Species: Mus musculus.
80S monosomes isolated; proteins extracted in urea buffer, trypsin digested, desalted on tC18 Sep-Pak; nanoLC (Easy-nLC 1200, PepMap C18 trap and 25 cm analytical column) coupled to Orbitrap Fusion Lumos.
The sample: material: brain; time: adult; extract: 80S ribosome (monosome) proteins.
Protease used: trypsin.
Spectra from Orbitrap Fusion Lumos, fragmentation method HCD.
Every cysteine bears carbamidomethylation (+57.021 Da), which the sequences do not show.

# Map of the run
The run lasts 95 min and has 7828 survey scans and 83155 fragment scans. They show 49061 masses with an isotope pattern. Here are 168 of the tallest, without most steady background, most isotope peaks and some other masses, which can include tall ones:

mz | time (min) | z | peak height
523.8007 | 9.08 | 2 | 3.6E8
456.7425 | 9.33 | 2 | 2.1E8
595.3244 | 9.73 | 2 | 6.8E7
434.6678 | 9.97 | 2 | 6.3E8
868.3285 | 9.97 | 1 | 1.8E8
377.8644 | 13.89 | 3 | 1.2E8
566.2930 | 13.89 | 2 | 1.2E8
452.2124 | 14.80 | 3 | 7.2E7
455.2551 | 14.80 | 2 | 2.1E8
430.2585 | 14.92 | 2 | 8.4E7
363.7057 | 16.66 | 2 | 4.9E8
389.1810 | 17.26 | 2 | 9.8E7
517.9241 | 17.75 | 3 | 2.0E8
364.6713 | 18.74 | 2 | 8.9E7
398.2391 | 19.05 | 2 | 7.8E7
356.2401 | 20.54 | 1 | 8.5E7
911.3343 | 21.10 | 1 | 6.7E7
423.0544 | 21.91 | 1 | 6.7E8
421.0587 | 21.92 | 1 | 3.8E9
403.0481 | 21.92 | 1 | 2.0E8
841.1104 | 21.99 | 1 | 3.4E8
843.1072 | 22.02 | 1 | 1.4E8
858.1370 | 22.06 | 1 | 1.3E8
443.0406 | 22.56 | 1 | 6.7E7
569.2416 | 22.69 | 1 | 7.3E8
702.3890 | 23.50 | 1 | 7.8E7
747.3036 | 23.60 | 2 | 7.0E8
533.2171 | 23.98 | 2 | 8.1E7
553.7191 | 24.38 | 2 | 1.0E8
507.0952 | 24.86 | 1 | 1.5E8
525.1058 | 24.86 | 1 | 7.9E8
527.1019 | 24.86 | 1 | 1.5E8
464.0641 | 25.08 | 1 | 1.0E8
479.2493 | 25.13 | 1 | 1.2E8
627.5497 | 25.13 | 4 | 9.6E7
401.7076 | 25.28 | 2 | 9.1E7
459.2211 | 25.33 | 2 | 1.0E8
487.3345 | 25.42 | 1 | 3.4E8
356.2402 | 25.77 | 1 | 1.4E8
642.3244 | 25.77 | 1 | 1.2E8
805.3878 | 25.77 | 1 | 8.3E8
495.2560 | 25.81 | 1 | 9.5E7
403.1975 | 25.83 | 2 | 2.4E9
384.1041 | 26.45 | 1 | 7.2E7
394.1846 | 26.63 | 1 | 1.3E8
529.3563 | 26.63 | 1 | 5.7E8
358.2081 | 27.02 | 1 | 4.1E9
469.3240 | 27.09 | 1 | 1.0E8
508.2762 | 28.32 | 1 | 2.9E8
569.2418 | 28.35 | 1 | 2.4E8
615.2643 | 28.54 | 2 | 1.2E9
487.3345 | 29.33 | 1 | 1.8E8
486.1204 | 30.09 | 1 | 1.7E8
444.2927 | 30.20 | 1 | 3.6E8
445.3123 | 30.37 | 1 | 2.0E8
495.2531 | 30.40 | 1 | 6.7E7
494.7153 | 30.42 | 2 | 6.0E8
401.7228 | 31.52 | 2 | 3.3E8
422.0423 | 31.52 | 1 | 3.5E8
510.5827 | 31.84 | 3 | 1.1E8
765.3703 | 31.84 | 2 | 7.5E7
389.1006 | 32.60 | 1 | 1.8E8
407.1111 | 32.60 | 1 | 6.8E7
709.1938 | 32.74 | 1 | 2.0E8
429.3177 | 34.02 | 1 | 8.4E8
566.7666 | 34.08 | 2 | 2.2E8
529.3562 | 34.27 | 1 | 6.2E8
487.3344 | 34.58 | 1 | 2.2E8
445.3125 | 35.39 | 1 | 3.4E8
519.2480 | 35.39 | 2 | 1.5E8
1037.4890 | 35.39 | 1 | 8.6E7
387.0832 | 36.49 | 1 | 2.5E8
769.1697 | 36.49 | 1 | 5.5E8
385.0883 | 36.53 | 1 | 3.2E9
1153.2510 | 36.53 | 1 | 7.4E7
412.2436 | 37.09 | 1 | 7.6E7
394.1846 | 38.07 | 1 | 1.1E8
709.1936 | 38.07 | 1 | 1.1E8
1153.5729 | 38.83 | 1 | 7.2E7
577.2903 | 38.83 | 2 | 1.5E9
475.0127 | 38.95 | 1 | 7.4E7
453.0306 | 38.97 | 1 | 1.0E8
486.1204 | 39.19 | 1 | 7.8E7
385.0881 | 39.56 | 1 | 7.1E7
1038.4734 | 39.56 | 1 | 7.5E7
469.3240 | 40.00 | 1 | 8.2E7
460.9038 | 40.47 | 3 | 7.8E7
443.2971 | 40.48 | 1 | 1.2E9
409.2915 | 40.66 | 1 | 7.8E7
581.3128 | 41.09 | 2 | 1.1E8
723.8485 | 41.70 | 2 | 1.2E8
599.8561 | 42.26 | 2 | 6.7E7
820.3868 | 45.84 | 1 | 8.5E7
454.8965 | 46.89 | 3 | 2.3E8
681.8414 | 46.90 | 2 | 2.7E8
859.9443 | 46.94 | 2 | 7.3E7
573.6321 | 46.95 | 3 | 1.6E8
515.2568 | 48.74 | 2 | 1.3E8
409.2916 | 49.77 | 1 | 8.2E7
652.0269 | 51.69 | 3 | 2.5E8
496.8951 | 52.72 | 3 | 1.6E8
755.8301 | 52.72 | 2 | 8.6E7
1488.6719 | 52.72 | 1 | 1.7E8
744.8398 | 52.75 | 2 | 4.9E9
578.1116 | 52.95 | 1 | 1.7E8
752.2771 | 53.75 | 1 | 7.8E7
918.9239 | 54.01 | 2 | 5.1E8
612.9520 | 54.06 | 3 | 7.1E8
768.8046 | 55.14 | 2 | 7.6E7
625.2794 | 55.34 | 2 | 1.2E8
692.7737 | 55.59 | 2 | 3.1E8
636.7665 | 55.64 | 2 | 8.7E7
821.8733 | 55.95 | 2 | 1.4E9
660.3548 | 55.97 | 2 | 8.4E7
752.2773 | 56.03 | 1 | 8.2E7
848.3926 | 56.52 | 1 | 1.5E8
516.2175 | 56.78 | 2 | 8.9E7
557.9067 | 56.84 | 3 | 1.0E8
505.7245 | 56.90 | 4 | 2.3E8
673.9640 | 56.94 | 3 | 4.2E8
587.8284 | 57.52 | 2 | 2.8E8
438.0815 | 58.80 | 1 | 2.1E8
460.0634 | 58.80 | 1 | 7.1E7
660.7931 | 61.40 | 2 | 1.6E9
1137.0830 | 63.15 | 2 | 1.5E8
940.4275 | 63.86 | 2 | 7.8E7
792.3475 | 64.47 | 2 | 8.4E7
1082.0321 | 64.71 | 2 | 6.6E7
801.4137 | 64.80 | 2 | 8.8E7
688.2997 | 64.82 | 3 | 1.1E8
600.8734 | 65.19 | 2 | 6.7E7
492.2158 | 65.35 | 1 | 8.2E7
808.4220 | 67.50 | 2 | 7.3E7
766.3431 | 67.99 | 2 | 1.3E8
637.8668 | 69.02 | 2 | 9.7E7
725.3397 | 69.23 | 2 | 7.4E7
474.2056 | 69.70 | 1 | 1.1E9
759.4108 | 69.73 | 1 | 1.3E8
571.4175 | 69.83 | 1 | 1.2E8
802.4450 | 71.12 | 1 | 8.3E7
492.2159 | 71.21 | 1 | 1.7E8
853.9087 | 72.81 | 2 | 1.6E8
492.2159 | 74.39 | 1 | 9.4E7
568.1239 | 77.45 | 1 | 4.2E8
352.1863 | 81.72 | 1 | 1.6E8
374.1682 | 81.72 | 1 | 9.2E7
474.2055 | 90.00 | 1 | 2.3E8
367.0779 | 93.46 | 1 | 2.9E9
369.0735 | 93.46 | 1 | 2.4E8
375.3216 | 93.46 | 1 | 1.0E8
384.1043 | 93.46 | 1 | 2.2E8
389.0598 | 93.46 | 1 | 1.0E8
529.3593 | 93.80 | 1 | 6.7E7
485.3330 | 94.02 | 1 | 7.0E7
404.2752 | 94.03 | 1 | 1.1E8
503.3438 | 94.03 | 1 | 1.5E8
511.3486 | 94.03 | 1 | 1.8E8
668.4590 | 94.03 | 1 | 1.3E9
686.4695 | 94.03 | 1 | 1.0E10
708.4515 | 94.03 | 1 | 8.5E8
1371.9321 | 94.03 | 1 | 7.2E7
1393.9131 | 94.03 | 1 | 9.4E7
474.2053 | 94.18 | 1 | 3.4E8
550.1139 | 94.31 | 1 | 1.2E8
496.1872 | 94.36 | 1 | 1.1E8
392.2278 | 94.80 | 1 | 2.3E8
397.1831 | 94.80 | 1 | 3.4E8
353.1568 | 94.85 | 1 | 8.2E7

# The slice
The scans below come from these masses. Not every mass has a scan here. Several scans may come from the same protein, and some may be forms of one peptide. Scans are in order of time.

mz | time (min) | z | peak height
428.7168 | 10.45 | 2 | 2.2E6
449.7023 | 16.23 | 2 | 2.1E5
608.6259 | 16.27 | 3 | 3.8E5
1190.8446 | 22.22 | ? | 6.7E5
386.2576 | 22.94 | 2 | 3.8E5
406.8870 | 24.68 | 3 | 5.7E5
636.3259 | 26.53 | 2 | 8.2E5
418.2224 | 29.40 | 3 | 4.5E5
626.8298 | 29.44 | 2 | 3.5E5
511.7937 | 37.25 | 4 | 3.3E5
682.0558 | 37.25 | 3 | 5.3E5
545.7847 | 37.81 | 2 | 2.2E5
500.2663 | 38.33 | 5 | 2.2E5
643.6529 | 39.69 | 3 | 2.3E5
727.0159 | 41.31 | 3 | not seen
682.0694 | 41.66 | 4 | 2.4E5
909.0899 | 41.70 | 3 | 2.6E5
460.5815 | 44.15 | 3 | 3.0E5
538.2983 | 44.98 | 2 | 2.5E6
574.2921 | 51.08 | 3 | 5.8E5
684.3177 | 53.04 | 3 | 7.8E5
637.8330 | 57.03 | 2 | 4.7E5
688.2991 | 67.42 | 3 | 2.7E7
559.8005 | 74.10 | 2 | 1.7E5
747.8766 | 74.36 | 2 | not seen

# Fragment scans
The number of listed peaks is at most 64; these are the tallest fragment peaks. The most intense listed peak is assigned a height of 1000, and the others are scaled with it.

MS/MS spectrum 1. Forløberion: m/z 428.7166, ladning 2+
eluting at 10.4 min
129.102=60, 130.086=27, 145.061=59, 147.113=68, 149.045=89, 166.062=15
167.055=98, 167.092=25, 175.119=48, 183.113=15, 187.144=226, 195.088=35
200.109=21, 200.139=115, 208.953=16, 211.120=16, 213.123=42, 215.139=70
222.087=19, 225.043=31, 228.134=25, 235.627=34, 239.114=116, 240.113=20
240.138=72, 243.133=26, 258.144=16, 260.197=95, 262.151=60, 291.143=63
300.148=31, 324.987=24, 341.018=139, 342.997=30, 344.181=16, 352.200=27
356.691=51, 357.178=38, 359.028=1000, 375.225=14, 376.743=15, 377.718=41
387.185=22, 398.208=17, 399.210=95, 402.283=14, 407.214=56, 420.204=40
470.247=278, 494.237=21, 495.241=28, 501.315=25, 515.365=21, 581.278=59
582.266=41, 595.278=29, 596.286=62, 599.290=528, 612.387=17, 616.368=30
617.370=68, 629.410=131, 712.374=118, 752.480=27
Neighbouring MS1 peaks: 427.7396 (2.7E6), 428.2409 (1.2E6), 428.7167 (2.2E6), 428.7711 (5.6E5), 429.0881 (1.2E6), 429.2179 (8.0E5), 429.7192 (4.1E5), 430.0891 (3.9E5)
Assignments: 175.12 (y(1)); 262.15 (y(2)); 399.21 (y(3)); 470.25 (y(4)); 235.63 (y(4)++); 599.29 (y(5)); 300.15 (y(5)++); 712.37 (y(6)); 356.69 (y(6)++); 145.06 (b(1)); 258.14 (b(2)); 387.19 (b(3)); 595.28 (b(5)); 581.28 (y(5)-H2O); 582.27 (y(5)-NH3); 291.14 (y(5)-H2O++); 420.20 (p-NH3++)
Matches:
* [Carbamyl]-TIEAHSR (80%)
* none of these (20%)
Protein: Dihydropyrimidinase-related protein 2 (Dpysl2, O08553), if the peptide is right

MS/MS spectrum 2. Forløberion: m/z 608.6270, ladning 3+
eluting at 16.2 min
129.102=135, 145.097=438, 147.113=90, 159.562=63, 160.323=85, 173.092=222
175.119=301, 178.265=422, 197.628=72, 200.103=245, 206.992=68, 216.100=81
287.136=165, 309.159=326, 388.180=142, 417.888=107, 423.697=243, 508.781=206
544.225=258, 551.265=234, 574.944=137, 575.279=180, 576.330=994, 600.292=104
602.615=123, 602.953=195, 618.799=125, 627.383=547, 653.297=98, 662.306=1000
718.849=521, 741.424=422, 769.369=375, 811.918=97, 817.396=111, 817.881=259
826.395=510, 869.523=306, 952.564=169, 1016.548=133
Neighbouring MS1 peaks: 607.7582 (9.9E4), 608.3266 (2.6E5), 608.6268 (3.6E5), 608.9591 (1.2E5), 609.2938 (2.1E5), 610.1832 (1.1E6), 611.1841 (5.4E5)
Assignments: 175.12 (y(1)); 309.16 (y(5)++); 423.70 (y(7)++); 662.31 (y(11)++); 718.85 (y(12)++); 769.37 (y(13)++); 826.40 (y(14)++); 551.27 (y(14)+++); 574.94 (y(15)+++); 173.09 (b(2)); 287.14 (b(3)); 388.18 (b(4)); 600.29 (y(5)-NH3); 653.30 (y(11)-H2O++); 817.40 (y(14)-H2O++); 817.88 (y(14)-NH3++); 145.10 (a(2)); 602.62 (p-H2O+++); 602.95 (p-NH3+++); 216.10 (int(NT)); 575.28 (y(15)+++ M+1)
Matches:
* TANTISKFDNN[Deamidated]GNRDR (95%)
Protein: Protein kinase C beta type (Prkcb, P68404)

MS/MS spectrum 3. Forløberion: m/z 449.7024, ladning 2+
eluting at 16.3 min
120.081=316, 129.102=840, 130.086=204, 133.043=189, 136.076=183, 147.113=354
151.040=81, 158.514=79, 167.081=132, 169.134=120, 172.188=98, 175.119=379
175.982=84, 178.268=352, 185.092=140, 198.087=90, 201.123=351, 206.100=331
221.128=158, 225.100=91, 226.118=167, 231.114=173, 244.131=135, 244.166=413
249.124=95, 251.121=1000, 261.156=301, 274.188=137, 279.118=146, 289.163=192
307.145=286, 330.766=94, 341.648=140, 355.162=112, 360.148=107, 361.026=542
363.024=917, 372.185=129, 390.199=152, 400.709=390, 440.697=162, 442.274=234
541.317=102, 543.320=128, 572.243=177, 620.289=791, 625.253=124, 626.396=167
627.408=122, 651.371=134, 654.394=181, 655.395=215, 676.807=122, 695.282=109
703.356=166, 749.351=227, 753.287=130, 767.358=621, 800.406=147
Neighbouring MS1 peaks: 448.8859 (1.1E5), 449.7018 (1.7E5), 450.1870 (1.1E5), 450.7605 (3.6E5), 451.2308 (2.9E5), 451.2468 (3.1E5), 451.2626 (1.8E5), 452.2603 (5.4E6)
Assignments: 147.11 (y(1)); 261.16 (y(2)); 390.20 (y(3)); 620.29 (y(5)); 767.36 (y(6)); 279.12 (b(2)); 129.10 (y(1)-H2O); 130.09 (y(1)-NH3); 244.13 (y(2)-NH3); 372.19 (y(3)-H2O); 749.35 (y(6)-H2O); 251.12 (a(2)); 440.70 (p-H2O++); 120.08 (imm F)
Matches:
* MFTEENK (95%)
Protein: Geranylgeranyl pyrophosphate synthase (Ggps1, Q9WTN0)

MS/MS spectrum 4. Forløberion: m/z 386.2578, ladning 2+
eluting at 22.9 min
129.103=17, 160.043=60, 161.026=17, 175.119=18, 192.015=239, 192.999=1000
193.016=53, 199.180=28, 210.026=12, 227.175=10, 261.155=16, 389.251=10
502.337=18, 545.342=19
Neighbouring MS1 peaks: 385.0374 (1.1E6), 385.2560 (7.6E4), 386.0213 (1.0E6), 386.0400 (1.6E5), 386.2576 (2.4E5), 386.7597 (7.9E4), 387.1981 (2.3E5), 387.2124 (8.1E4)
Assignments: 261.16 (y(3)); 389.25 (y(4)); 502.34 (y(5)); 129.10 (a(1))
Matches:
* [Carbamyl]-LLIKGGK (35%)
* none of these (65%)
Protein: Dihydropyrimidinase-related protein 2 (Dpysl2, O08553) (or a close relative), if the peptide is right

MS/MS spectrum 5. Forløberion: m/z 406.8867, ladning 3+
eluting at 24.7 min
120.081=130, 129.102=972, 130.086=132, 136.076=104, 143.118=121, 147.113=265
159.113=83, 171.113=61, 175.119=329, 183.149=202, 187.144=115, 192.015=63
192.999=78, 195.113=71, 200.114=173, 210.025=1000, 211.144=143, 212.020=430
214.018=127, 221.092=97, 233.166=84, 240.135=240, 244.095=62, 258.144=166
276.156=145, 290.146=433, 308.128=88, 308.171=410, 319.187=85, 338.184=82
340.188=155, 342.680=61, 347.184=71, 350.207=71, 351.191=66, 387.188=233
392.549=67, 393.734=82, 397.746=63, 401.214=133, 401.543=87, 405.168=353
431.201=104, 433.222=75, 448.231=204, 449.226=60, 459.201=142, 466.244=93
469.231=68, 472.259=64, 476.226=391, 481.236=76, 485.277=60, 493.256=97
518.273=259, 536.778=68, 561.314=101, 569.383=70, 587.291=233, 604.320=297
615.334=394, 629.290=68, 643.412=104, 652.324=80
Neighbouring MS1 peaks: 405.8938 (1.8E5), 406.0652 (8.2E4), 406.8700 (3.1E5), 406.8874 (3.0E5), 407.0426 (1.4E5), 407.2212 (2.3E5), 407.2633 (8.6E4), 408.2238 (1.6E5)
Assignments: 147.11 (y(1)); 276.16 (y(2)); 615.33 (y(5)); 308.17 (y(5)++); 200.11 (b(1)); 347.18 (b(2)); 476.23 (b(3)); 604.32 (b(4)); 351.19 (b(5)++); 472.26 (b(7)++); 536.78 (b(8)++); 129.10 (y(1)-H2O); 130.09 (y(1)-NH3); 258.14 (y(2)-H2O); 387.19 (y(3)-H2O); 459.20 (b(3)-NH3); 587.29 (b(4)-NH3); 342.68 (b(5)-NH3++); 319.19 (a(2)); 448.23 (a(3)); 401.21 (p-NH3+++); 340.19 (int(PLE)); 469.23 (int(PLEE)); 120.08 (imm F)
Matches:
* [Carbamyl]-RFEKPLEEK (85%)
* none of these (15%)
Protein: SERPINE1 mRNA-binding protein 1 (Serbp1, Q9CY58)

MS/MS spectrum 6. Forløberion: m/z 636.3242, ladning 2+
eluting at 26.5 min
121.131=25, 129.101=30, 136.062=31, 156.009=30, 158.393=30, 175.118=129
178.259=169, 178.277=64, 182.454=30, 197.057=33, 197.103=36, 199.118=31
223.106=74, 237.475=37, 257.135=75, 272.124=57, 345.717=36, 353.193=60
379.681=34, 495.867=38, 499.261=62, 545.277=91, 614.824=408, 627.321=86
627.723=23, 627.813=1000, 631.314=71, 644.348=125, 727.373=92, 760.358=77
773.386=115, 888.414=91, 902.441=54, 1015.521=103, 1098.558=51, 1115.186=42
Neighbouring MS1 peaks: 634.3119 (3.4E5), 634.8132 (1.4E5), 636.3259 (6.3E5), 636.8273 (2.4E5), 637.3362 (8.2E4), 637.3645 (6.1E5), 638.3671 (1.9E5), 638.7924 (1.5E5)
Assignments: 175.12 (y(1)); 545.28 (y(5)); 644.35 (y(6)); 773.39 (y(7)); 902.44 (y(8)); 1015.52 (y(9)); 257.14 (b(2)); 499.26 (b(4)); 727.37 (b(6)); 353.19 (b(3)-NH3); 627.32 (p-H2O++); 627.81 (p-NH3++)
Matches:
* [Carbamyl]-GRLEEVGNQAR (90%)
Protein: Apolipoprotein E (Apoe, P08226)

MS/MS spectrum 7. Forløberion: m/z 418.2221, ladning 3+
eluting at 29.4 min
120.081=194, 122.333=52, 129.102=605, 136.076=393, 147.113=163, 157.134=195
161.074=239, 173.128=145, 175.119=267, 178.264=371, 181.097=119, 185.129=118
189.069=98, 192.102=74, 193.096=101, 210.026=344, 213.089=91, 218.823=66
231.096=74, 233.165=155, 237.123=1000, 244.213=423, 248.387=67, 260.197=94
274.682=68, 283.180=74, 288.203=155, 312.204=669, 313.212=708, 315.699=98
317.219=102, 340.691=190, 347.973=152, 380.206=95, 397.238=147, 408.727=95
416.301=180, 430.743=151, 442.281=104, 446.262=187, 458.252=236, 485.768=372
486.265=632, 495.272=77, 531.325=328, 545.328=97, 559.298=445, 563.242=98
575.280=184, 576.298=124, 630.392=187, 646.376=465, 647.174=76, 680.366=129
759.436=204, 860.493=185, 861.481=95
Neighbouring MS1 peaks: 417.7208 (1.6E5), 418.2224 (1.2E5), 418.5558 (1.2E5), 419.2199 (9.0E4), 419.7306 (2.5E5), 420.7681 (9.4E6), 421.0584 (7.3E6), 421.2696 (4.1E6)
Assignments: 175.12 (y(1)); 288.20 (y(2)); 416.30 (y(3)); 531.33 (y(4)); 630.39 (y(5)); 315.70 (y(5)++); 759.44 (y(6)); 860.49 (y(7)); 430.74 (y(7)++); 576.30 (y(9)++); 485.77 (y(8)-H2O++); 486.27 (y(8)-NH3++); 237.12 (a(2)); 136.08 (imm Y)
Matches:
* TYQTEVDKLR (99%)
Protein: CAP-Gly domain-containing linker protein 2 (Clip2, Q9Z0H8)

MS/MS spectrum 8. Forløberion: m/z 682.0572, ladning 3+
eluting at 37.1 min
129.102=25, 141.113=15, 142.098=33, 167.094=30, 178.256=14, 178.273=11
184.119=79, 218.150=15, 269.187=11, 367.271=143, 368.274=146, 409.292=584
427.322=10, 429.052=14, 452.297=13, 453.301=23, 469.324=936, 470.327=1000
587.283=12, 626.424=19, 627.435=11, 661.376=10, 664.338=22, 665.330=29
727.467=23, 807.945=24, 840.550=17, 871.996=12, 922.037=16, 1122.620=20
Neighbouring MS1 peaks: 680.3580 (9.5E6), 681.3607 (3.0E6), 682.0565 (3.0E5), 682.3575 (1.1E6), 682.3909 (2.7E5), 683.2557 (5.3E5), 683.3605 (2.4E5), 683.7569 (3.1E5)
Assignments: 218.15 (y(2)); 626.42 (y(6)); 727.47 (y(7)); 840.55 (y(8)); 872.00 (y(16)++); 807.95 (b(15)++); 129.10 (y(1)-H2O)
Matches:
* TTVKESATEEKLTPVVLAK (90%)
Protein: Dynactin subunit 2 (Dctn2, Q99KJ8)

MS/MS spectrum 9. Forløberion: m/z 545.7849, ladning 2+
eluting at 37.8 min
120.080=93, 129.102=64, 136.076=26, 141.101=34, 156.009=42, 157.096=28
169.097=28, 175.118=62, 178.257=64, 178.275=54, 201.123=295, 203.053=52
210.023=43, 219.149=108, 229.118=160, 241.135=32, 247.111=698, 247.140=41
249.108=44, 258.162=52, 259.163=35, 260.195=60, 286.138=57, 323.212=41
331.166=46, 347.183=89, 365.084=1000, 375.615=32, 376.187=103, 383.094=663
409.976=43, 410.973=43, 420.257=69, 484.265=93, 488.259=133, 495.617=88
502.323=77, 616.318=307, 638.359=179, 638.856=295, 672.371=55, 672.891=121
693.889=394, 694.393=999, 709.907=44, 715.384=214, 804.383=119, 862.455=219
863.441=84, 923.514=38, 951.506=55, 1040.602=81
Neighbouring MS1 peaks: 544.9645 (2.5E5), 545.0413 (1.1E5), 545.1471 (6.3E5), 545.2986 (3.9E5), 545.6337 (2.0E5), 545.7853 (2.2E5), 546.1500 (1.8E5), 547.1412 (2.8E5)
Assignments: 175.12 (y(1)); 488.26 (y(4)); 616.32 (y(5)); 715.38 (y(6)); 862.46 (y(7)); 229.12 (b(2)); 376.19 (b(3)); 201.12 (a(2)); 120.08 (imm F)
Matches:
* DIFVQAQNR (99%)
Protein: Protein FAM234B (Fam234b, Q8BYI8)

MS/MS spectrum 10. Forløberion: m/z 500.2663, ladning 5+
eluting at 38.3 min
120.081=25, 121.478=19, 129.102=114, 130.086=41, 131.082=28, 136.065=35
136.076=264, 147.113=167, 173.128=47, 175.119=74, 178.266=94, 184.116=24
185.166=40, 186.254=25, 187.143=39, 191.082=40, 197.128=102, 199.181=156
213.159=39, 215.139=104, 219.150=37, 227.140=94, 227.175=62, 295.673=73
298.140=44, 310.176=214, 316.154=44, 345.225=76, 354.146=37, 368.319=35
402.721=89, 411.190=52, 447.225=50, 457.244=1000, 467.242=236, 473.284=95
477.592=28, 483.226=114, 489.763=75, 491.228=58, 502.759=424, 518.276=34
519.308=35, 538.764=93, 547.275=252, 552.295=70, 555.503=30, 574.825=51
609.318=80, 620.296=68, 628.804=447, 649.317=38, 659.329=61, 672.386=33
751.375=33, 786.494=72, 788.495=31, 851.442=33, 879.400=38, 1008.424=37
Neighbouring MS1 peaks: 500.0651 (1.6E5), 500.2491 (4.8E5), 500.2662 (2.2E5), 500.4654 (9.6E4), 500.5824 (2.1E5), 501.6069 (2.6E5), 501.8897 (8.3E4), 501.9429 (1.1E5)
Assignments: 175.12 (y(1)); 295.67 (y(5)++); 402.72 (y(7)++); 467.24 (y(8)++); 502.76 (y(9)++); 552.30 (y(10)++); 609.32 (y(11)++); 227.18 (b(2)); 574.83 (b(11)++); 199.18 (a(2))
Matches:
* IIAAKDHASIQMNVAEVDRTTGR as its M+1 isotope (90%)
Protein: Small ribosomal subunit protein eS21 (Rps21, Q9CQR2)

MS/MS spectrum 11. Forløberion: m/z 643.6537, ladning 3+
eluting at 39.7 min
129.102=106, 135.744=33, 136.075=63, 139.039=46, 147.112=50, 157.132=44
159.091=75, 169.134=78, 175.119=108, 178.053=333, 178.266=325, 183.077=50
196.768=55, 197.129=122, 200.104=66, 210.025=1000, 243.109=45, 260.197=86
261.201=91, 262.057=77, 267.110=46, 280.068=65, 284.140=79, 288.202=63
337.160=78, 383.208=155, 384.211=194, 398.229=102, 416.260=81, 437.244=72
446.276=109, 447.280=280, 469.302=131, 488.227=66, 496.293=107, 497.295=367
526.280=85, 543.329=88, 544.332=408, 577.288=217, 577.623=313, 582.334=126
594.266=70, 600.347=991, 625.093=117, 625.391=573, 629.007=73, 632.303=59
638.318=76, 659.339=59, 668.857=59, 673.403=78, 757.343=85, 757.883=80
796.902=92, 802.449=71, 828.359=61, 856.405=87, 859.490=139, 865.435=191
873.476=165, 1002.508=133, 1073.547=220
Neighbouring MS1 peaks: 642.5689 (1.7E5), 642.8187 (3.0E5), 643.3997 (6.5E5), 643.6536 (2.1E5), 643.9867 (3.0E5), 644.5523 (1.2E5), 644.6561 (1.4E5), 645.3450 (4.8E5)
Assignments: 175.12 (y(1)); 416.26 (y(3)); 673.40 (y(5)); 802.45 (y(6)); 873.48 (y(7)); 437.24 (y(7)++); 1002.51 (y(8)); 1073.55 (y(9)); 796.90 (y(13)++); 865.44 (y(14)++); 577.29 (y(14)+++); 200.10 (b(2)); 337.16 (b(3)); 594.27 (b(5)); 856.41 (b(7)); 757.34 (b(13)++); 659.34 (y(11)-H2O++); 183.08 (b(2)-NH3); 136.08 (imm Y); 577.62 (y(14)+++ M+1)
Matches:
* AQHEQYVAEAEEKLQR (99%)
Protein: CAP-Gly domain-containing linker protein 2 (Clip2, Q9Z0H8)

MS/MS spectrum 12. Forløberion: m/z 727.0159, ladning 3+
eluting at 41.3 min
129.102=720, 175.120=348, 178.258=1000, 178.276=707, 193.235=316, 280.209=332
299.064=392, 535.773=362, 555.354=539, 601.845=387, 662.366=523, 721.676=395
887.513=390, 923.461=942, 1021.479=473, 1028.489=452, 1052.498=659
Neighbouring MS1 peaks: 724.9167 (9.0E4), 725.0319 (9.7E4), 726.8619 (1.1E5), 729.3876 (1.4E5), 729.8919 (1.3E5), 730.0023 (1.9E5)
Assignments: 175.12 (y(1)); 662.37 (y(5)); 923.46 (y(7)); 1052.50 (y(8)); 555.35 (b(5)); 1028.49 (b(9))
Matches:
* KDVVIQDDDVECTMVEKR (90%)
Protein: Protein kinase C beta type (Prkcb, P68404) (or a close relative)

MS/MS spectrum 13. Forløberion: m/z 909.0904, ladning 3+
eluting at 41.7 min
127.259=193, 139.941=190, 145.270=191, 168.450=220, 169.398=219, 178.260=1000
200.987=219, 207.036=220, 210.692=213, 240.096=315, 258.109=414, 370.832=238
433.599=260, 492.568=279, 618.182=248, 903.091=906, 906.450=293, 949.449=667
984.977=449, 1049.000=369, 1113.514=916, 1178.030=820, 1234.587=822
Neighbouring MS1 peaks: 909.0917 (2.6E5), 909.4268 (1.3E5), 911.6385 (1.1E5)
Assignments: 949.45 (y(15)++); 984.98 (y(16)++); 1049.00 (y(17)++); 1113.51 (y(18)++); 1178.03 (y(19)++); 1234.59 (y(20)++); 258.11 (b(2)); 240.10 (b(2)-H2O); 903.09 (p-H2O+++)
Matches:
* EQLEEQASQHRLELQEAQDQCR (90%)
Protein: CAP-Gly domain-containing linker protein 2 (Clip2, Q9Z0H8)

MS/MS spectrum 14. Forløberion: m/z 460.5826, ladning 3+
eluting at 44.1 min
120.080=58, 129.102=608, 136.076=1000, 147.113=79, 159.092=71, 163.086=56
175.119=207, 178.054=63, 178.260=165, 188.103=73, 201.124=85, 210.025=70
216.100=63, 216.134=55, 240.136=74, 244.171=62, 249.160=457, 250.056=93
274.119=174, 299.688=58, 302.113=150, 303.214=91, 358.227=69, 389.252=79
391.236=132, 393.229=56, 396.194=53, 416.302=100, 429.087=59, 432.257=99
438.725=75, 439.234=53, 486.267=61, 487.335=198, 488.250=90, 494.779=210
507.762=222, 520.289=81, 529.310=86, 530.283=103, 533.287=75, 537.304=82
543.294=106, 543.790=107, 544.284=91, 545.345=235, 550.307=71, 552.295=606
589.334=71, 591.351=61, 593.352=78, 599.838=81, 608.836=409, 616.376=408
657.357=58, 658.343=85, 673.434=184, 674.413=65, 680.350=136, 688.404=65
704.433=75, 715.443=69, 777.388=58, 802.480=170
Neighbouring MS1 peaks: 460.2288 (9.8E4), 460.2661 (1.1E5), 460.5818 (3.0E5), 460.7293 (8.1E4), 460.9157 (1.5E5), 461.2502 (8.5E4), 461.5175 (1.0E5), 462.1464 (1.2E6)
Assignments: 147.11 (y(1)); 303.21 (y(2)); 432.26 (y(3)); 545.35 (y(4)); 673.43 (y(5)); 802.48 (y(6)); 494.78 (y(7)++); 552.30 (y(8)++); 608.84 (y(9)++); 129.10 (y(1)-H2O); 393.23 (y(6)-NH3++); 486.27 (y(7)-NH3++); 543.29 (y(8)-H2O++); 249.16 (a(2)); 274.12 (int(DW-CO)); 302.11 (int(DW)); 136.08 (imm Y); 159.09 (imm W); 543.79 (y(8)-H2O++ M+1)
Matches:
* YIDWEKLERK (99%)
Protein: Protein kinase C beta type (Prkcb, P68404)

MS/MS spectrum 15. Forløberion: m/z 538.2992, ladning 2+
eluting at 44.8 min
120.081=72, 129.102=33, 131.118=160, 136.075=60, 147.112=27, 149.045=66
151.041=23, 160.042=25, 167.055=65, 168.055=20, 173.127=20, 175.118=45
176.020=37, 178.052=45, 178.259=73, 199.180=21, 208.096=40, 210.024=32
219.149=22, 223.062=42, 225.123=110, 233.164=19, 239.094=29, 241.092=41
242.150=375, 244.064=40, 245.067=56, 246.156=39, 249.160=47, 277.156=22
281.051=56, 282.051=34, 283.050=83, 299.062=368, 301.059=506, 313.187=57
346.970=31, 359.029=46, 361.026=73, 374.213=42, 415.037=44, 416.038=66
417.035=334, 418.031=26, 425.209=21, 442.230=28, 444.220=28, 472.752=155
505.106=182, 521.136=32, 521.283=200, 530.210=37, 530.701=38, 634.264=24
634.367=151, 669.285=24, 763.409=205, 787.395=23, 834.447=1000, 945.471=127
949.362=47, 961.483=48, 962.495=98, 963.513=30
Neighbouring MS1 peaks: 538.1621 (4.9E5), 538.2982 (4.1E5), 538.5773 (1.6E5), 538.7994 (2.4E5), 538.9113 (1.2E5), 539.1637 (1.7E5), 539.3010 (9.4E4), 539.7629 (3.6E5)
Assignments: 175.12 (y(1)); 246.16 (y(2)); 374.21 (y(3)); 521.28 (y(4)); 634.37 (y(5)); 763.41 (y(6)); 834.45 (y(7)); 242.15 (b(2)); 313.19 (b(3)); 442.23 (b(4)); 945.47 (y(8)-NH3); 472.75 (y(8)-H2O++); 225.12 (b(2)-NH3); 120.08 (imm F)
Matches:
* LQAEIFQAR (99%)
Protein: Apolipoprotein E (Apoe, P08226)

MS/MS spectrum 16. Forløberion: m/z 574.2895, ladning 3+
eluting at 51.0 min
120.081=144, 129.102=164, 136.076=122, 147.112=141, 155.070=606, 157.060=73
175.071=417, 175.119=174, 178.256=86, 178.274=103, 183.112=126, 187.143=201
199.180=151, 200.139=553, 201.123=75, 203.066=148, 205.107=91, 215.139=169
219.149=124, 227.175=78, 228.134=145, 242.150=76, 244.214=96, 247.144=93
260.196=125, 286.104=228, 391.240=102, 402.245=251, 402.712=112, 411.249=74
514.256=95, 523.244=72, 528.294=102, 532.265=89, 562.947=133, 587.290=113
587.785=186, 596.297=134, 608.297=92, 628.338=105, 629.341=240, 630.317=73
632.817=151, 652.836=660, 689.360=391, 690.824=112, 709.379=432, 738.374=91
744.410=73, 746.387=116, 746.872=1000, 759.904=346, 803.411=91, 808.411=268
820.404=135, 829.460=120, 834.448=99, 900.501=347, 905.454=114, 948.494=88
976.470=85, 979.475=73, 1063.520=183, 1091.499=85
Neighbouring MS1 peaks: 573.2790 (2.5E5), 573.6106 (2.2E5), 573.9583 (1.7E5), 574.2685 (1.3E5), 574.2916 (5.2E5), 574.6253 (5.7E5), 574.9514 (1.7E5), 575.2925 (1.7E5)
Assignments: 147.11 (y(1)); 260.20 (y(2)); 391.24 (y(3)); 528.29 (y(4)); 820.40 (y(6)); 948.49 (y(7)); 1063.52 (y(8)); 532.27 (y(8)++); 596.30 (y(9)++); 652.84 (y(10)++); 709.38 (y(11)++); 759.90 (y(12)++); 803.41 (y(13)++); 203.07 (b(2)); 129.10 (y(1)-H2O); 587.29 (y(9)-H2O++); 587.79 (y(9)-NH3++); 286.10 (b(3)-H2O); 175.07 (a(2)); 136.08 (imm Y)
Matches:
* DSTLLQDKYEHMLK (99%)
Protein: CAP-Gly domain-containing linker protein 2 (Clip2, Q9Z0H8)

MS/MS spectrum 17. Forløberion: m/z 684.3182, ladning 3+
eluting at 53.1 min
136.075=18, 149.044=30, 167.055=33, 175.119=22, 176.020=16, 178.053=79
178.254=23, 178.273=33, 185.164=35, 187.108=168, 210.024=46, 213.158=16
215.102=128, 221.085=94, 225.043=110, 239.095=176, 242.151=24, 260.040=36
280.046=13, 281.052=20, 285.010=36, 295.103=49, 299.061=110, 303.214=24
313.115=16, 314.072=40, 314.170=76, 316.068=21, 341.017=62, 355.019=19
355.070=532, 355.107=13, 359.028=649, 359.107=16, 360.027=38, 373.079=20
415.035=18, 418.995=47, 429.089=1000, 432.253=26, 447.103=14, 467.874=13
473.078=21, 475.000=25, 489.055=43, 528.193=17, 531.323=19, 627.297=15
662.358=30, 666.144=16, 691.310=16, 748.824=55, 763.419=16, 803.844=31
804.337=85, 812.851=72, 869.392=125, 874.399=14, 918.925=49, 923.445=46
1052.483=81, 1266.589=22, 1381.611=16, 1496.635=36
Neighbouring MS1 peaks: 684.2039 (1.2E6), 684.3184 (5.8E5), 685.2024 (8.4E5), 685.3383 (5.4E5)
Against scan 12, this peptide measures about 128.09 Da lighter. Shared peaks include that scan's y(1), y(5), y(7) and y(8).
Assignments: 175.12 (y(1)); 303.21 (y(2)); 432.25 (y(3)); 531.32 (y(4)); 662.36 (y(5)); 763.42 (y(6)); 923.45 (y(7)); 1052.48 (y(8)); 1266.59 (y(10)); 1381.61 (y(11)); 691.31 (y(11)++); 1496.64 (y(12)); 748.82 (y(12)++); 812.85 (y(13)++); 869.39 (y(14)++); 918.93 (y(15)++); 215.10 (b(2)); 314.17 (b(3)); 803.84 (y(13)-H2O++); 804.34 (y(13)-NH3++); 187.11 (a(2))
Matches:
* DVVIQDDDVECTMVEKR (99%)
Protein: Protein kinase C beta type (Prkcb, P68404) (or a close relative)

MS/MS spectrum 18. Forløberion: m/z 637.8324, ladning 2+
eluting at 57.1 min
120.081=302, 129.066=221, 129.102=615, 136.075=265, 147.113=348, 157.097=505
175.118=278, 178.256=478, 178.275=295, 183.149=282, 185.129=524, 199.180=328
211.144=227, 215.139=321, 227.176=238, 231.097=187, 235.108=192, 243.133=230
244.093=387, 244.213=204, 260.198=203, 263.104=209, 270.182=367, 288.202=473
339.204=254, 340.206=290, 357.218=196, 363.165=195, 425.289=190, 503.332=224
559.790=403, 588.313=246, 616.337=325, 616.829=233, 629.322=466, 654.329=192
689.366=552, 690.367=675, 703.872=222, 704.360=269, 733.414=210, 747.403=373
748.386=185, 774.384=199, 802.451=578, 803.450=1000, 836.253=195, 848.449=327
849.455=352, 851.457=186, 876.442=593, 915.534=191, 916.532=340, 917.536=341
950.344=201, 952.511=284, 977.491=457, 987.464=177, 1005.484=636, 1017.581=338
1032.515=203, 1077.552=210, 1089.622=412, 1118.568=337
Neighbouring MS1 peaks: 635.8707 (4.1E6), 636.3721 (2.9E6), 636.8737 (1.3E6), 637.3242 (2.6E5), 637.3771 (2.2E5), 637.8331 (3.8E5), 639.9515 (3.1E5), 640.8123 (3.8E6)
Assignments: 175.12 (y(1)); 288.20 (y(2)); 1005.48 (y(8)); 1118.57 (y(9)); 559.79 (y(9)++); 157.10 (b(2)); 270.18 (b(3)); 987.46 (b(9)); 129.10 (a(2)); 629.32 (p-NH3++)
Matches:
* GVIRCNGETLR (85%)
* none of these (15%)
Protein: Sp110 nuclear body protein (Sp110, Q8BVK9)

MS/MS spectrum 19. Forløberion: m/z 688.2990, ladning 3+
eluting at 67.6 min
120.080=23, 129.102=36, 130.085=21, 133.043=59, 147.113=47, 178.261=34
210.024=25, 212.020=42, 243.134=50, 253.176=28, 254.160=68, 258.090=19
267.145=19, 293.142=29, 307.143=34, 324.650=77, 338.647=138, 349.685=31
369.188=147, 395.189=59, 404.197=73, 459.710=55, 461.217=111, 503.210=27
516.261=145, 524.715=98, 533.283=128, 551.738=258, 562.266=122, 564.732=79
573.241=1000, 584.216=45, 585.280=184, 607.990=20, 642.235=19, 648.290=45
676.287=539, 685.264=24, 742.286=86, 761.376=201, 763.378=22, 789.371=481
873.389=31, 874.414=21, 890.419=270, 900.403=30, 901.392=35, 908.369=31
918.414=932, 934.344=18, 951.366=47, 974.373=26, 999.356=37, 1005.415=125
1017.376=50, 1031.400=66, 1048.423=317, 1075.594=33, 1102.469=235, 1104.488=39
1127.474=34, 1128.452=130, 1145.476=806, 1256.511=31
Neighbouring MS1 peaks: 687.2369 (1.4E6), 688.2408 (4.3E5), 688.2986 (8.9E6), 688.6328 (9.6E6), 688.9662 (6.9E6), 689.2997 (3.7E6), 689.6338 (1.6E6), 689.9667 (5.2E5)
Assignments: 789.37 (y(7)); 395.19 (y(7)++); 918.41 (y(8)); 459.71 (y(8)++); 900.40 (y(8)-H2O); 901.39 (y(8)-NH3); 685.26 (int(PEDDMP))
Matches:
* WM[Oxidation]QGAEDLTPEDDMPVGR (60%)
* none of these (40%)
Protein: Receptor-type tyrosine-protein phosphatase S (Ptprs, B0V2N1), if the peptide is right

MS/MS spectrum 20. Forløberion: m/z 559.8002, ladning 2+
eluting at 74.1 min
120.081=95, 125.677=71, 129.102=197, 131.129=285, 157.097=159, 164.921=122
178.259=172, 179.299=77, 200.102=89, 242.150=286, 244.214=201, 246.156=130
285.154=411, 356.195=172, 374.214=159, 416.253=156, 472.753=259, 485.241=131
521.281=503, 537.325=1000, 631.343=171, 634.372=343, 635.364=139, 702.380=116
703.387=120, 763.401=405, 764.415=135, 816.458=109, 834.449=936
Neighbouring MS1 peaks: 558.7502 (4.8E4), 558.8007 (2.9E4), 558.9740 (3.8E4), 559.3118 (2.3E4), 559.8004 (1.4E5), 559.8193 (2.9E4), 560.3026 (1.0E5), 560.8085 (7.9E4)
Relative to scan 15, this peptide measures about 43.00 Da heavier. Shared peaks include that scan's y(2), y(3), y(4), y(5), y(6) and y(7). Shifted by that mass: that scan's b(2) to 285.15, b(3) to 356.20, b(4) to 485.24.
Assignments: 246.16 (y(2)); 374.21 (y(3)); 521.28 (y(4)); 634.37 (y(5)); 763.40 (y(6)); 834.45 (y(7)); 157.10 (b(1)); 285.15 (b(2)); 356.20 (b(3)); 485.24 (b(4)); 472.75 (y(8)-H2O++); 129.10 (a(1)); 200.10 (int(QA)); 120.08 (imm F)
Matches:
* [Carbamyl]-LQAEIFQAR (90%)
Protein: Apolipoprotein E (Apoe, P08226)

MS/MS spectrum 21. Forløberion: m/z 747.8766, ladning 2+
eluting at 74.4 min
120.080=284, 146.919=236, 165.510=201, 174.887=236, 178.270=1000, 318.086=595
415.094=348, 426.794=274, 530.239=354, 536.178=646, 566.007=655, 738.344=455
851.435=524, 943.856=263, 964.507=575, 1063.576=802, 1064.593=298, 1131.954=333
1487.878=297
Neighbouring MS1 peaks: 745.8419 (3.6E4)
Assignments: none
Matches: unidentified

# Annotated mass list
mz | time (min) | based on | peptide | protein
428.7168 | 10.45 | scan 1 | [Carbamyl]-TIEAHSR (uncertain) | Dpysl2, if the peptide is right
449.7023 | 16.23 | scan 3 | MFTEENK | Ggps1
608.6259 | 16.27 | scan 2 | TANTISKFDNN[Deamidated]GNRDR | Prkcb
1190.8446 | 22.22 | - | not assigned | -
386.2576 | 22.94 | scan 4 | [Carbamyl]-LLIKGGK (only a guess) | Dpysl2 (or a close relative), if the peptide is right
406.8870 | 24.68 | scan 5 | [Carbamyl]-RFEKPLEEK | Serbp1
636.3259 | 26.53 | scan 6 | [Carbamyl]-GRLEEVGNQAR | Apoe
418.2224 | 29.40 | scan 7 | TYQTEVDKLR | Clip2
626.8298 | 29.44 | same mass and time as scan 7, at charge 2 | TYQTEVDKLR | Clip2
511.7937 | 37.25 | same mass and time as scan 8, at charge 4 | TTVKESATEEKLTPVVLAK | Dctn2
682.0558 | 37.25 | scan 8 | TTVKESATEEKLTPVVLAK | Dctn2
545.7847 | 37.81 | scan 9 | DIFVQAQNR | Fam234b
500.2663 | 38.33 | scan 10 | IIAAKDHASIQMNVAEVDRTTGR as its M+1 isotope | Rps21
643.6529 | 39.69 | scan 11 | AQHEQYVAEAEEKLQR | Clip2
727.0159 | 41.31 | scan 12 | KDVVIQDDDVECTMVEKR | Prkcb (or a close relative)
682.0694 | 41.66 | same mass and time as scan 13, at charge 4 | EQLEEQASQHRLELQEAQDQCR | Clip2
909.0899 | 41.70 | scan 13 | EQLEEQASQHRLELQEAQDQCR | Clip2
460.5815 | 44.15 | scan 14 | YIDWEKLERK | Prkcb
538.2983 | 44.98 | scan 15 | LQAEIFQAR | Apoe
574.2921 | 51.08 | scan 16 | DSTLLQDKYEHMLK | Clip2
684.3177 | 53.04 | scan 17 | DVVIQDDDVECTMVEKR | Prkcb (or a close relative)
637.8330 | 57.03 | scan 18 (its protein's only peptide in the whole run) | GVIRCNGETLR | Sp110 (rests on one peptide)
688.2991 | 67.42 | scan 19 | WM[Oxidation]QGAEDLTPEDDMPVGR (uncertain) | Ptprs, if the peptide is right
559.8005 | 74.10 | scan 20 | [Carbamyl]-LQAEIFQAR | Apoe
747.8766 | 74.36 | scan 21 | not assigned | -

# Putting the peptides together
- Scans 2, 12, 14 and 17: 4 peptides of Protein kinase C beta type (Prkcb, P68404). These scans cover residues 321-336, 375-392 and 602-611 of its 671 residues. 2 of the peptides could also come from a close relative.
- Scans 6, 15 and 20: 2 peptides of Apolipoprotein E (Apoe, P08226). These scans cover residues 226-236 and 262-270 of its 311 residues.
- Scans 7, 11, 13 and 16: 4 peptides of CAP-Gly domain-containing linker protein 2 (Clip2, Q9Z0H8). These scans cover residues 402-417, 560-583 and 706-727 of its 1047 residues.